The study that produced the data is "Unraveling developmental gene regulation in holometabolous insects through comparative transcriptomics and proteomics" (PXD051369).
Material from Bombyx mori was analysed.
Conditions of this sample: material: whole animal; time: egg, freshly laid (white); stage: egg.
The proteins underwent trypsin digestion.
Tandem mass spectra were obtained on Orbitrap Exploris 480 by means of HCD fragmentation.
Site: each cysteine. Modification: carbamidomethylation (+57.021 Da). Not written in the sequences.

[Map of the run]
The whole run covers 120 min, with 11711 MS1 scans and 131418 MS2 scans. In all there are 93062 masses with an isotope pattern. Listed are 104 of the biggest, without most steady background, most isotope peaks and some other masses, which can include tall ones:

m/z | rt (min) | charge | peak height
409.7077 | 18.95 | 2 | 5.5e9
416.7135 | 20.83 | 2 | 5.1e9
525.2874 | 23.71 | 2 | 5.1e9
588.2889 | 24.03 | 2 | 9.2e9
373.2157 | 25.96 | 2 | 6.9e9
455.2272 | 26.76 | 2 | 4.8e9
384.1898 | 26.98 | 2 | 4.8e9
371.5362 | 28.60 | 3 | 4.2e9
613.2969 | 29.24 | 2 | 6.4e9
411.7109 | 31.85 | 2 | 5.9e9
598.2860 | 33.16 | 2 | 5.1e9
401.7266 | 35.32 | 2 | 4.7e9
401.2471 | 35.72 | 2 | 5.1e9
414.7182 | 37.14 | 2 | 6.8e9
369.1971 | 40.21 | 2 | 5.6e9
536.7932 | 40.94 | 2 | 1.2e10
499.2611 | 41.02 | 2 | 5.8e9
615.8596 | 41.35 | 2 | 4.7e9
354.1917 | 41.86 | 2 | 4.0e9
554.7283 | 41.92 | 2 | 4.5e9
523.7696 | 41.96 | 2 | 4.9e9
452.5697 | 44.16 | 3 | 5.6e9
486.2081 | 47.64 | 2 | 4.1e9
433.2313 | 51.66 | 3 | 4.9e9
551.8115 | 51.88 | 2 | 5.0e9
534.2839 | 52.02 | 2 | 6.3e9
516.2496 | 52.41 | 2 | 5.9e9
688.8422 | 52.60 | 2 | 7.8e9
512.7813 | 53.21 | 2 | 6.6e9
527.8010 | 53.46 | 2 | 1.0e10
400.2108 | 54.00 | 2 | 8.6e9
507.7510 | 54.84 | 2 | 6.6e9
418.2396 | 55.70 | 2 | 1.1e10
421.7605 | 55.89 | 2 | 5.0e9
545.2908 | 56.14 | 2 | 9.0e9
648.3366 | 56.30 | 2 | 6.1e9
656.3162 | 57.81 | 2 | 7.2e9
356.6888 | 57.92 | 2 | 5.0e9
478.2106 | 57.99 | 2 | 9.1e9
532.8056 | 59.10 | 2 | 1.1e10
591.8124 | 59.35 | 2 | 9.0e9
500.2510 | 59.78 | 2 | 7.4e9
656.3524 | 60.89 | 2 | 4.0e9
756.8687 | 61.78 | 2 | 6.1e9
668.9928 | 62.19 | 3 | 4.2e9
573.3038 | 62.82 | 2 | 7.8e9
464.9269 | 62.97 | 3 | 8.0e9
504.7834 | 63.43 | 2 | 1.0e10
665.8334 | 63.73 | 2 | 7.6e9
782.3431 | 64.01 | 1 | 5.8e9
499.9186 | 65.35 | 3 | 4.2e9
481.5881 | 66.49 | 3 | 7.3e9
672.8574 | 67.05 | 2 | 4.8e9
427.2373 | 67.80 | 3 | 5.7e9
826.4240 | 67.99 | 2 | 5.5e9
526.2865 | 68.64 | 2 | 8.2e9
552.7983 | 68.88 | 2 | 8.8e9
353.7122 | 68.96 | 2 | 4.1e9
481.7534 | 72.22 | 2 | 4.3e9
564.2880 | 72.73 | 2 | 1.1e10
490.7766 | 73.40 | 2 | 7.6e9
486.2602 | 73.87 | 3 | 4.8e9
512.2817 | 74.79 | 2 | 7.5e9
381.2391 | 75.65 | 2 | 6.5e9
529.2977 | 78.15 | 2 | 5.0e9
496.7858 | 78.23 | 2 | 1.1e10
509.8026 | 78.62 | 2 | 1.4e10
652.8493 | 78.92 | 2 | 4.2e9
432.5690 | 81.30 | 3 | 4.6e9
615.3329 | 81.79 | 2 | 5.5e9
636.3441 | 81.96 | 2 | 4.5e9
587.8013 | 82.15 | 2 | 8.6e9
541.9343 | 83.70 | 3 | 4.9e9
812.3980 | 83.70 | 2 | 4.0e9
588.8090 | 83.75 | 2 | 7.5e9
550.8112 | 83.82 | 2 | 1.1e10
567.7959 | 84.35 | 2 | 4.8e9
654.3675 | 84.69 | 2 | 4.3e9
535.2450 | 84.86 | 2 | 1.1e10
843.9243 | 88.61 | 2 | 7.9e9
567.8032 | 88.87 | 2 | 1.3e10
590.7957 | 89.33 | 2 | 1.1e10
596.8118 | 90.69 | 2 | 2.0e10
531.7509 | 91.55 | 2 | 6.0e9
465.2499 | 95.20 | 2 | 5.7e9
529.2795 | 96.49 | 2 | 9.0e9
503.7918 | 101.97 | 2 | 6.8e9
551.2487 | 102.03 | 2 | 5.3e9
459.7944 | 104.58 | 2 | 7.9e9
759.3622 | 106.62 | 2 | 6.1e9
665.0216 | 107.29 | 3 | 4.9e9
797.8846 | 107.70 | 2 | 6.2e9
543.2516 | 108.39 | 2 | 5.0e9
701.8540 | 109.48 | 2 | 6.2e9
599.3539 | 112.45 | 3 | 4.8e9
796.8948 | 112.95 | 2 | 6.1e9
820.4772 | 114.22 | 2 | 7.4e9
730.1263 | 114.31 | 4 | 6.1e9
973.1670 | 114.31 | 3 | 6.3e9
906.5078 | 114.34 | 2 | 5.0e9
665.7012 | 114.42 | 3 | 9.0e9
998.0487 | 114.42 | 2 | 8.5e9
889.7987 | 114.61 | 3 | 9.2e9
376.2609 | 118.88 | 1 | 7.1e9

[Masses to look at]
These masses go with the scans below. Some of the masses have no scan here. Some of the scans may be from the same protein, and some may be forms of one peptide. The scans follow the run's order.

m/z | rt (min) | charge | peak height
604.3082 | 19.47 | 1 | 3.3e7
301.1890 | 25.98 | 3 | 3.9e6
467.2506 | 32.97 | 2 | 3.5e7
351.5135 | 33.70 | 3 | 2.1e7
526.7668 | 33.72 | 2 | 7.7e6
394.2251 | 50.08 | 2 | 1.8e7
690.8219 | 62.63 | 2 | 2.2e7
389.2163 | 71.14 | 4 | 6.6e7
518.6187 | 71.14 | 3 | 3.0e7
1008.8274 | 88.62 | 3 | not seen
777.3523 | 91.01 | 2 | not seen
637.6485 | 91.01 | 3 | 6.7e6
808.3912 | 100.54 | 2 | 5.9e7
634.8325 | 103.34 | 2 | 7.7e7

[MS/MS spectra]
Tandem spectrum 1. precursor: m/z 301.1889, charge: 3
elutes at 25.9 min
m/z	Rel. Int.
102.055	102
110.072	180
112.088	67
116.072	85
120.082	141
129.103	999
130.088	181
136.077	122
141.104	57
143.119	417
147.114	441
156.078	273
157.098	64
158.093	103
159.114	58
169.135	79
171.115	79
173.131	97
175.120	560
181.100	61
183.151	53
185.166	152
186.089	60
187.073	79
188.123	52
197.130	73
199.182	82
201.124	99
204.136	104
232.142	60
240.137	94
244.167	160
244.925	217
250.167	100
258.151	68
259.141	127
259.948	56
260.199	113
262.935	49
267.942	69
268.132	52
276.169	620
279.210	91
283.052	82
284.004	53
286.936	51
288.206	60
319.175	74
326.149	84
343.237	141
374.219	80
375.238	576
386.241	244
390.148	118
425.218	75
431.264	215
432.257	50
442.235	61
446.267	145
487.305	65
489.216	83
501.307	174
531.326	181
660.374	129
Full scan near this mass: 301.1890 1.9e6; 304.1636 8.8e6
Identified fragments: y1 at 175.120 | y2 at 276.169 | y3 at 375.238 | y3^2+ at 188.123 | y5 at 531.326 | y6 at 660.374 | y1-17 at 158.093 | y2-17 at 259.141 | a3 at 343.237 | imm(E) at 102.055 | imm(R-17) at 112.088
Best candidate: IKEGVVTR (prob. 0.98)
From: NADP-dependent oxidoreductase domain-containing protein (A0A8R1WG51)

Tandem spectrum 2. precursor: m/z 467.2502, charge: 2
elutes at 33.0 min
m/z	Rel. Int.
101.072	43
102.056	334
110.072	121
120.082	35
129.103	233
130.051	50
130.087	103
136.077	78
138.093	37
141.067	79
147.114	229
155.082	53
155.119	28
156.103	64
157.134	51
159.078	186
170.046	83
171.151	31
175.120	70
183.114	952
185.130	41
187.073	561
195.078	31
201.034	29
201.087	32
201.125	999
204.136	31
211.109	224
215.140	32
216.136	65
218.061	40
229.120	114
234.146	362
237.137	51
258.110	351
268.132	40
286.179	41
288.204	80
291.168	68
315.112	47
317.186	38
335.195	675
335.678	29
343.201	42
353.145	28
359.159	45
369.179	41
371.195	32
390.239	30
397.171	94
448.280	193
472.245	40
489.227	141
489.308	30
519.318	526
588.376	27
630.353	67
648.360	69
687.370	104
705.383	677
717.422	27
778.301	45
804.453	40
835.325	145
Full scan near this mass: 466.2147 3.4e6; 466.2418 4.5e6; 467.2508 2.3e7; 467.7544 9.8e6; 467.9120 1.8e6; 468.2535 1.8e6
Identified fragments: y1 at 147.114 | y2 at 234.146 | y3 at 335.195 | y4 at 448.280 | y5 at 519.318 | y6 at 648.360 | y7 at 705.383 | y8 at 804.453 | b2 at 229.120 | y1-18 at 129.103 | y1-17 at 130.087 | y2-18 at 216.136 | y3-18 at 317.186 | y6-18 at 630.353 | y7-18 at 687.370 | b2-18 at 211.109 | b3-18 at 268.132 | b4-18 at 397.171 | a1 at 102.056 | a2 at 201.125 | AI-28 internal at 157.134 | GE-28 internal at 159.078 | AI internal at 185.130 | GE internal at 187.073 | EA internal at 201.087 | IT internal at 215.140 | GEA internal at 258.110 | AIT internal at 286.179 | GEAI internal at 371.195
Best candidate: EVGEAITSK (prob. 0.99)
From: NADP-dependent oxidoreductase domain-containing protein (A0A8R1WG51)
Apparently also in the isolation window: GCEVVVSGK (2+), giving y2 at 204.136 | b2 at 218.061 | y3 at 291.168 | y4 at 390.239 | y5 at 489.308 | y6 at 588.376 | y7 at 717.422

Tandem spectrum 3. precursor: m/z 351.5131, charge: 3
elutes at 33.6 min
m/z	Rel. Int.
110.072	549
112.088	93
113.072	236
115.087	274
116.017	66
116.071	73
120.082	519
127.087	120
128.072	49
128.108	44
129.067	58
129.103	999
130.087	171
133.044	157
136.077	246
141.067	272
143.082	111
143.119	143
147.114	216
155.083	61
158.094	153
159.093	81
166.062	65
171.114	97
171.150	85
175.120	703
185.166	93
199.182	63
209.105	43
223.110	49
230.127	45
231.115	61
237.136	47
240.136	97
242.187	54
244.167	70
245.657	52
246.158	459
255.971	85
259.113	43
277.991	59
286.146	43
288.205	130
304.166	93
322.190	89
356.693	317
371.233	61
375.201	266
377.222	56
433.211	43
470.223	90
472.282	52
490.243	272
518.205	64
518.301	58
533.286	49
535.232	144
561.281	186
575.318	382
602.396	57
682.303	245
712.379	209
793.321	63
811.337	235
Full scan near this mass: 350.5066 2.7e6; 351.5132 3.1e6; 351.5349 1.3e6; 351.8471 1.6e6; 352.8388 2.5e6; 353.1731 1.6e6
Identified fragments: y1 at 175.120 | y2 at 246.158 | y3 at 375.201 | y4 at 535.232 | y5 at 682.303 | y7^2+ at 470.223 | b2 at 242.187 | b3 at 371.233 | b4 at 518.301 | y1-17 at 158.094 | y4-17 at 518.205 | y4-18^2+ at 259.113 | imm(R-17) at 112.088 | imm(F) at 120.082 | imm(C(cam)) at 133.044
Best candidate: LKEFCEAR (prob. 0.99)
From: NADP-dependent oxidoreductase domain-containing protein (A0A8R1WG51)

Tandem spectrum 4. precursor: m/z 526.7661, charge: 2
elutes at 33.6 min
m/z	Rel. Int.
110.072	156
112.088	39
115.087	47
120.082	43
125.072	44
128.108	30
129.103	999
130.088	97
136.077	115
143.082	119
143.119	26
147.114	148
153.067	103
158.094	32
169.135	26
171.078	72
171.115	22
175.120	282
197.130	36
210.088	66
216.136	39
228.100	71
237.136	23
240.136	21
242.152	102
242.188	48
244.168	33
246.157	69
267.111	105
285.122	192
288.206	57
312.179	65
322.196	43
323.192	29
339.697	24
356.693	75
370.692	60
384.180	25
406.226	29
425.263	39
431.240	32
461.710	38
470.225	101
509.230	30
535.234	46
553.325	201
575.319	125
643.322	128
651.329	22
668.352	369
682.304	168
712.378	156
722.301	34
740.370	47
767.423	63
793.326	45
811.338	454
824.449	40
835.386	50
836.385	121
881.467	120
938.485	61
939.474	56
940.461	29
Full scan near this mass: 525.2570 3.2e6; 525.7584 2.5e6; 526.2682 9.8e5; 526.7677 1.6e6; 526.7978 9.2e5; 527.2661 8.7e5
Same neutral mass as scan 3, in a different charge state and at about the same time. Shared peaks include scan 3's b2, y1, y2, y4, y5 and y7^2+.
Identified fragments: y1 at 175.120 | y2 at 246.157 | y4 at 535.234 | y5 at 682.304 | y6 at 811.338 | y7^2+ at 470.225 | b2 at 242.188 | y1-17 at 158.094 | y6-18 at 793.326 | y7-17^2+ at 461.710 | imm(R-17) at 112.088 | imm(F) at 120.082
Best candidate: LKEFCEAR (prob. 0.99)
From: NADP-dependent oxidoreductase domain-containing protein (A0A8R1WG51)

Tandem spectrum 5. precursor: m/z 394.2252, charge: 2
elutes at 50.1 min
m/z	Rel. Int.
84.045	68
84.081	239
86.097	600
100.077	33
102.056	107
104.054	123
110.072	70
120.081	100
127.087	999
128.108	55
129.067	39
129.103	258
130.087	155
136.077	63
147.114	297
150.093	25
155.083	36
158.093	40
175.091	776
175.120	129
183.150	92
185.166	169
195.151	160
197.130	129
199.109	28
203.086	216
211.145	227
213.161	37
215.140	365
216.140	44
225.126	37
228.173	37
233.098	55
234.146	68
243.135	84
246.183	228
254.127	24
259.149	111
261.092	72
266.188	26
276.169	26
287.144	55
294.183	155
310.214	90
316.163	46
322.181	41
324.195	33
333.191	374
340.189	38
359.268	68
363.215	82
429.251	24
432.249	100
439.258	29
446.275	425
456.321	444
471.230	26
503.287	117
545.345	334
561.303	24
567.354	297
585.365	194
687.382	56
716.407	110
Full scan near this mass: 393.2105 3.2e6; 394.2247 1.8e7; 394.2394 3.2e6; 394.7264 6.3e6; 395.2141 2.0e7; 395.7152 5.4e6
Identified fragments: y1 at 147.114 | y2 at 246.183 | y3 at 359.268 | y4 at 456.321 | y5 at 585.365 | y6 at 716.407 | b2 at 203.086 | y1-18 at 129.103 | y1-17 at 130.087 | y2-18 at 228.173 | y5-18 at 567.354 | a2 at 175.091 | PLV internal at 310.214 | EPL-18 internal at 322.181 | EPL internal at 340.189 | EPLV internal at 439.258 | MEPL internal at 471.230 | imm(E-18) at 84.045 | imm(K-17) at 84.081 | imm(L/I) at 86.097 | imm(E) at 102.056 | imm(M) at 104.054
Best candidate: AMEPLVK (prob. 0.99)
From: NADP-dependent oxidoreductase domain-containing protein (A0A8R1WG51)

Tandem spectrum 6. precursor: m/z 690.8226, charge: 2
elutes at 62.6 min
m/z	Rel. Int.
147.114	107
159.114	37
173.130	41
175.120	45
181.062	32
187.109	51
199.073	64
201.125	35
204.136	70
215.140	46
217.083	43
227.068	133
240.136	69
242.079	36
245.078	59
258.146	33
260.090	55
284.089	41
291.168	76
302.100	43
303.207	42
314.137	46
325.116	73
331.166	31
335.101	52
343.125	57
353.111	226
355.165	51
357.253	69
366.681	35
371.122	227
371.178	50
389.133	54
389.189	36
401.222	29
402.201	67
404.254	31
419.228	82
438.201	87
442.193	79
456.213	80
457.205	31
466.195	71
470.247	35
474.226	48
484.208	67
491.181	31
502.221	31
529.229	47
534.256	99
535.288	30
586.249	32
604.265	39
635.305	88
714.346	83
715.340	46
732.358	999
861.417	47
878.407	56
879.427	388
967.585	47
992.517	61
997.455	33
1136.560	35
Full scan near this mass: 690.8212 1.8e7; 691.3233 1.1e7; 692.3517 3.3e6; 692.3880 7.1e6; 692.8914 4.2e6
Identified fragments: y1 at 147.114 | y2 at 204.136 | y3 at 291.168 | y4 at 419.228 | y5 at 534.256 | y6 at 635.305 | y7 at 732.358 | y7^2+ at 366.681 | y8 at 879.427 | y9 at 992.517 | y11 at 1136.560 | b2 at 245.078 | b3 at 302.100 | b4 at 389.133 | b5 at 502.221 | y2-17 at 187.109 | y4-18 at 401.222 | y4-17 at 402.201 | y7-18 at 714.346 | y8-18 at 861.417 | b2-18 at 227.068 | b3-18 at 284.089 | b4-18 at 371.122 | b5-18 at 484.208 | a2 at 217.083 | a5 at 474.226 | SL-28 internal at 173.130 | SL internal at 201.125 | GSL-18 internal at 240.136 | DGS-18 internal at 242.079 | GSL internal at 258.146 | DGS internal at 260.090 | PTD internal at 314.137 | PTDQS internal at 529.229 | PTDQSG internal at 586.249
Best candidate: EDGSLFPTDQSGK (prob. 0.99)
From: NADP-dependent oxidoreductase domain-containing protein (A0A8R1WG51)

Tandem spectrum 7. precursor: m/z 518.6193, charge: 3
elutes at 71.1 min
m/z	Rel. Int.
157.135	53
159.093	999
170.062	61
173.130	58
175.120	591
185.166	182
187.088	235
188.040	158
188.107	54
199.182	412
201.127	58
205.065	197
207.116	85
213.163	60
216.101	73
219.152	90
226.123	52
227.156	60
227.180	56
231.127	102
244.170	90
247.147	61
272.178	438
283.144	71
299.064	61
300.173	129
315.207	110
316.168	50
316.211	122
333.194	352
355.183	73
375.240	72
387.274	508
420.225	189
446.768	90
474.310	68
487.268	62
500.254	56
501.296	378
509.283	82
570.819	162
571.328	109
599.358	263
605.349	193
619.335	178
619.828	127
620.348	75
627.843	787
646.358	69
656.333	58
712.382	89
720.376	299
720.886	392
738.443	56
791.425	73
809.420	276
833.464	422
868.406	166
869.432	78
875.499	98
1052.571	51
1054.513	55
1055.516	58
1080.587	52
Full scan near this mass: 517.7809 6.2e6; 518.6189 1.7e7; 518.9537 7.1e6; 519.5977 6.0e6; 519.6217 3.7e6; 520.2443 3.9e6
Identified fragments: y1 at 175.120 | y3 at 387.274 | y5 at 599.358 | y7^2+ at 446.768 | y9^2+ at 570.819 | y10^2+ at 627.843 | y11^2+ at 720.886 | b2 at 300.173 | y7-17 at 875.499 | y10-17^2+ at 619.335 | a2 at 272.178 | LV-28 internal at 185.166 | LV internal at 213.163 | NT internal at 216.101 | imm(W) at 159.093
Best candidate: LWNTFHRPDLVR (prob. 0.99)
From: NADP-dependent oxidoreductase domain-containing protein (A0A8R1WG51)
Apparently also in the isolation window: GM[Oxidation]LDMVISR (2+), giving b2 at 205.065 | y3 at 375.240 | y4 at 474.310 | y5 at 605.349 | y6 at 720.376 | y7 at 833.464

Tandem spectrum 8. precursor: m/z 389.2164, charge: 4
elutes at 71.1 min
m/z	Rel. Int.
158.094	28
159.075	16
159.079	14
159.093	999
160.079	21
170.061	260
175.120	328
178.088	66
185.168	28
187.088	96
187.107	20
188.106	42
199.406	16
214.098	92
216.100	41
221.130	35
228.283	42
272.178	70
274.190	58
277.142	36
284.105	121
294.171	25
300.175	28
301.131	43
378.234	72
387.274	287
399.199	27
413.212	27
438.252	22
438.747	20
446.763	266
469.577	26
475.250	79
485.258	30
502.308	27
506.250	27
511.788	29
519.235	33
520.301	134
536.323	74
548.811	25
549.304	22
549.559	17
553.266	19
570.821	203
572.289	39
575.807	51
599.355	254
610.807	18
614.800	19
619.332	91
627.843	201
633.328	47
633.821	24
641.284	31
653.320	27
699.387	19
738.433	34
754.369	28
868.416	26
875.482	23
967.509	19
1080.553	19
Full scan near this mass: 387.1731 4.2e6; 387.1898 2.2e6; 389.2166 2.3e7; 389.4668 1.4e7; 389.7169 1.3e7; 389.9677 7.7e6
The same neutral mass as scan 7, in a different charge state and at about the same time. Shared peaks include that scan's b2, y1, y3, y5, y7^2+, y9^2+ and y10^2+.
Identified fragments: y1 at 175.120 | y2 at 274.190 | y3 at 387.274 | y4 at 502.308 | y5 at 599.355 | y6^2+ at 378.234 | y7^2+ at 446.763 | y8^2+ at 520.301 | y9^2+ at 570.821 | y10^2+ at 627.843 | b2 at 300.175 | y1-17 at 158.094 | y6-17 at 738.433 | y7-17 at 875.482 | y7-17^2+ at 438.252 | y8-17^2+ at 511.788 | y10-17^2+ at 619.332 | a2 at 272.178 | NT-28 internal at 188.106 | NT internal at 216.100 | HR internal at 294.171 | WN internal at 301.131 | HRPD internal at 506.250 | imm(W) at 159.093
Best candidate: LWNTFHRPDLVR (prob. 0.99)
From: NADP-dependent oxidoreductase domain-containing protein (A0A8R1WG51)

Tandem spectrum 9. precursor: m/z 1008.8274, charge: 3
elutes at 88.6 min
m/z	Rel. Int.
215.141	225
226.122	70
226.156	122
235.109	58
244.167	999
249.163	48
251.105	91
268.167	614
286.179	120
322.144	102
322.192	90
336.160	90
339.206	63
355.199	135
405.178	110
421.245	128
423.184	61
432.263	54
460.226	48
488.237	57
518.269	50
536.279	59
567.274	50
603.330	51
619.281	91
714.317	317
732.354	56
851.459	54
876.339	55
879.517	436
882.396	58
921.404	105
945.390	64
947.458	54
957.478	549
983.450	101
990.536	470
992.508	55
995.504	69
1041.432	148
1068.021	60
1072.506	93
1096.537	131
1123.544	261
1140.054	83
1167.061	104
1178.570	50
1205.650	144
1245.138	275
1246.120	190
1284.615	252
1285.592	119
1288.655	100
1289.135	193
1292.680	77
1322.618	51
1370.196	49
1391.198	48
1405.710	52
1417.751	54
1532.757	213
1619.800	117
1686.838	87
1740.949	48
Identified fragments: y2 at 244.167 | y4 at 488.237 | y5 at 619.281 | y8 at 957.478 | y9 at 1072.506 | y18^2+ at 1068.021 | y20^2+ at 1140.054 | b2 at 215.141 | b3 at 286.179 | b5 at 536.279 | y2-18 at 226.156 | b3-18 at 268.167 | b5-18 at 518.269 | AYS internal at 322.144 | TAY internal at 336.160 | PQL internal at 339.206 | SPLG internal at 355.199 | PQLMED internal at 714.317
Best candidate: ITAYSPLGSPDRPWAKPDDPQLMEDPK (prob. 0.90)
From: NADP-dependent oxidoreductase domain-containing protein (A0A8R1WG51)

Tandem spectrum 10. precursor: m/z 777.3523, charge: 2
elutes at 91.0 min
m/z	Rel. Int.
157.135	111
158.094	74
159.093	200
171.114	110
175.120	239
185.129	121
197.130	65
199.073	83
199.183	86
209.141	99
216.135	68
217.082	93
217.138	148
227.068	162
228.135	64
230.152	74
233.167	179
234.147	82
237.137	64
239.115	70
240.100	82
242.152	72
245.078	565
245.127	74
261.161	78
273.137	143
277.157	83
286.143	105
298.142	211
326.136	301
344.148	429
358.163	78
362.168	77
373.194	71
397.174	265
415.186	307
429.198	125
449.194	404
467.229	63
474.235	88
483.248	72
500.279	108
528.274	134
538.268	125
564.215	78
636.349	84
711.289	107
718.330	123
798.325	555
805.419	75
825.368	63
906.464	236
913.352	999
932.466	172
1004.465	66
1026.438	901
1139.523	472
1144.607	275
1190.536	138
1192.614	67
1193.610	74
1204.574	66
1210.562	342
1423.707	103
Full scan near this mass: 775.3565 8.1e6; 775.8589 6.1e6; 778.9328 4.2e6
Identified fragments: y1 at 175.120 | y4 at 449.194 | y6 at 711.289 | y7 at 798.325 | y8 at 913.352 | y9 at 1026.438 | y10 at 1139.523 | y11 at 1210.562 | b2 at 245.078 | b3 at 344.148 | b4 at 415.186 | b5 at 528.274 | y1-17 at 158.094 | b2-18 at 227.068 | b3-18 at 326.136 | b4-18 at 397.174 | a2 at 217.082 | a5 at 500.279 | AL-28 internal at 157.135 | VA internal at 171.114 | AL internal at 185.129 | DVA internal at 286.143
Best candidate: EDVALIDSFDCGGR (prob. 0.99)
From: NADP-dependent oxidoreductase domain-containing protein (A0A8R1WG51)

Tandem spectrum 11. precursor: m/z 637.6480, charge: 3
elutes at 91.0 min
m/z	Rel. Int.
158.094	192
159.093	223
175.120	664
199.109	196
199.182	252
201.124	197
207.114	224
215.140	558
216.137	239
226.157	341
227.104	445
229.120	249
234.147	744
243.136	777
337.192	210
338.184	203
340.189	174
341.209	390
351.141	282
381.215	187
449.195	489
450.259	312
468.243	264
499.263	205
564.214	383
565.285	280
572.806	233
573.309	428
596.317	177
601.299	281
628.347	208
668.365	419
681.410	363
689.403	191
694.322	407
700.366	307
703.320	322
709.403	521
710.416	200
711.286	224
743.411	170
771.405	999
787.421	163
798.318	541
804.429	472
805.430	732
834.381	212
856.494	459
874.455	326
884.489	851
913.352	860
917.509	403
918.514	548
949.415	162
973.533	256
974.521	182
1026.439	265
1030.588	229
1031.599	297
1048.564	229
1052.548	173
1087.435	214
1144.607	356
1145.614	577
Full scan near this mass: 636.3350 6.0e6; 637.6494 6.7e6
Identified fragments: y1 at 175.120 | y4 at 449.195 | y5 at 564.214 | y6 at 711.286 | y7 at 798.318 | y8 at 913.352 | y9 at 1026.439 | b2 at 201.124 | b5 at 601.299 | b6 at 700.366 | b7 at 771.405 | b8 at 884.489 | y1-17 at 158.094 | a7 at 743.411 | a8 at 856.494
Best candidate: LSREDVALIDSFDCGGR picked at isotope +1 (prob. 0.99)
From: NADP-dependent oxidoreductase domain-containing protein (A0A8R1WG51)

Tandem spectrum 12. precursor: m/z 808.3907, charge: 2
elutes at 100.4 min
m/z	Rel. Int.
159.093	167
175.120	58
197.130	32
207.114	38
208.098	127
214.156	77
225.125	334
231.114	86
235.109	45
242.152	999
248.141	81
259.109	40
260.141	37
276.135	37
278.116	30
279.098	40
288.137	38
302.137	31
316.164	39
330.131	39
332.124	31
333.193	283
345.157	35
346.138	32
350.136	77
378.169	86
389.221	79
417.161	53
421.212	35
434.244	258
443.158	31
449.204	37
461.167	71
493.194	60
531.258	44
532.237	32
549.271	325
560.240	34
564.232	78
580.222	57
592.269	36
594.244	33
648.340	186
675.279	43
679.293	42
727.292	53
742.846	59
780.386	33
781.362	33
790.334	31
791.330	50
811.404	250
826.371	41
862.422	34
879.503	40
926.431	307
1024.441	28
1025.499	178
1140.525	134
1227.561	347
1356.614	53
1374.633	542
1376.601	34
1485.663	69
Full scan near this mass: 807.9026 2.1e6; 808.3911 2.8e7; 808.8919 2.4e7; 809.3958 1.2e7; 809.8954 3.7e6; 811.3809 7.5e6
Identified fragments: y2 at 333.193 | y3 at 434.244 | y4 at 549.271 | y5 at 648.340 | y6 at 811.404 | y7 at 926.431 | y8 at 1025.499 | y9 at 1140.525 | y10 at 1227.561 | y11 at 1374.633 | b2 at 242.152 | b3 at 389.221 | y4-18 at 531.258 | y11-18 at 1356.614 | y12-17 at 1485.663 | y12-18^2+ at 742.846 | b2-17 at 225.125 | a2 at 214.156 | FS-28 internal at 207.114 | FS internal at 235.109 | QF-28 internal at 248.141 | TW-28 internal at 260.141 | QF internal at 276.135 | DY internal at 279.098 | TW internal at 288.137 | SDV internal at 302.137 | DVD internal at 330.131 | FSD-18 internal at 332.124 | FSD internal at 350.136 | VDY internal at 378.169 | SDVD internal at 417.161 | FSDV internal at 449.204 | DVDY internal at 493.194 | imm(W) at 159.093
Best candidate: IQFSDVDYVDTWK (prob. 0.99)
From: NADP-dependent oxidoreductase domain-containing protein (A0A8R1WG51)

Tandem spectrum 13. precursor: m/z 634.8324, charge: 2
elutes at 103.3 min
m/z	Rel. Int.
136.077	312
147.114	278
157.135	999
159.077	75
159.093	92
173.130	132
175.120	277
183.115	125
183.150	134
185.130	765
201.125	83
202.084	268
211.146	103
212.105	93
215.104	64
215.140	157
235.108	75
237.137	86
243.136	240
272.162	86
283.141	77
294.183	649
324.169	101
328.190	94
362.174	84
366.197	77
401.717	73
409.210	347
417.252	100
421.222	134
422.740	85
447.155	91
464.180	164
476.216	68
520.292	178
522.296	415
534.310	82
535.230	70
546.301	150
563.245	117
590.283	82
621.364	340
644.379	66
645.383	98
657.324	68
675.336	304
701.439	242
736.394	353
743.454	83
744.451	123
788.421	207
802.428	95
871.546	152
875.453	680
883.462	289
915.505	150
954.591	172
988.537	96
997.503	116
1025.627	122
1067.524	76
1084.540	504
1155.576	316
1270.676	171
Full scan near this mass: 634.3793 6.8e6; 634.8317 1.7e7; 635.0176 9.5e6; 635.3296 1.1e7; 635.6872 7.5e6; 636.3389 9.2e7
Identified fragments: y1 at 147.114 | y2 at 294.183 | y3 at 409.210 | y4 at 522.296 | y5 at 621.364 | y6 at 736.394 | y7 at 883.462 | y8 at 997.503 | y9 at 1084.540 | y10 at 1155.576 | b2 at 185.130 | b3 at 272.162 | a2 at 157.135 | AS internal at 159.077 | SN internal at 202.084 | DV internal at 215.104 | DVL internal at 328.190 | FDV internal at 362.174 | SNFD internal at 464.180 | NFDV internal at 476.216
Best candidate: IASNFDVLDFK (prob. 0.99)
From: NADP-dependent oxidoreductase domain-containing protein (A0A8R1WG51)

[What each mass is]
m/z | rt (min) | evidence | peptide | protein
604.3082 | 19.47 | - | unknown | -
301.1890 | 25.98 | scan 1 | IKEGVVTR | NADP-dependent oxidoreductase domain-containing protein (A0A8R1WG51)
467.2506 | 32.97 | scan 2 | EVGEAITSK | NADP-dependent oxidoreductase domain-containing protein (A0A8R1WG51)
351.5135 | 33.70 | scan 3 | LKEFCEAR | NADP-dependent oxidoreductase domain-containing protein (A0A8R1WG51)
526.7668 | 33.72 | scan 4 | LKEFCEAR | NADP-dependent oxidoreductase domain-containing protein (A0A8R1WG51)
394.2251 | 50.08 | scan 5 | AMEPLVK | NADP-dependent oxidoreductase domain-containing protein (A0A8R1WG51)
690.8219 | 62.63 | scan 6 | EDGSLFPTDQSGK | NADP-dependent oxidoreductase domain-containing protein (A0A8R1WG51)
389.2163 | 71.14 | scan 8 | LWNTFHRPDLVR | NADP-dependent oxidoreductase domain-containing protein (A0A8R1WG51)
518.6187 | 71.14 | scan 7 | LWNTFHRPDLVR | NADP-dependent oxidoreductase domain-containing protein (A0A8R1WG51)
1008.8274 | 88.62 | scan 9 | ITAYSPLGSPDRPWAKPDDPQLMEDPK | NADP-dependent oxidoreductase domain-containing protein (A0A8R1WG51)
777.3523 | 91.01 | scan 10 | EDVALIDSFDCGGR | NADP-dependent oxidoreductase domain-containing protein (A0A8R1WG51)
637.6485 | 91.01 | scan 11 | LSREDVALIDSFDCGGR picked at isotope +1 | NADP-dependent oxidoreductase domain-containing protein (A0A8R1WG51)
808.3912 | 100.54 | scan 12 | IQFSDVDYVDTWK | NADP-dependent oxidoreductase domain-containing protein (A0A8R1WG51)
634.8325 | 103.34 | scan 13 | IASNFDVLDFK | NADP-dependent oxidoreductase domain-containing protein (A0A8R1WG51)

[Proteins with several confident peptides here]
- Scans 1, 2, 3, 4, 5, 6, 7, 8, 9, 10, 11, 12 and 13: 11 peptides of NADP-dependent oxidoreductase domain-containing protein (A0A8R1WG51). These scans cover residues 56-72, 81-92, 120-152, 196-203, 207-233 and 270-297 of its 317 residues.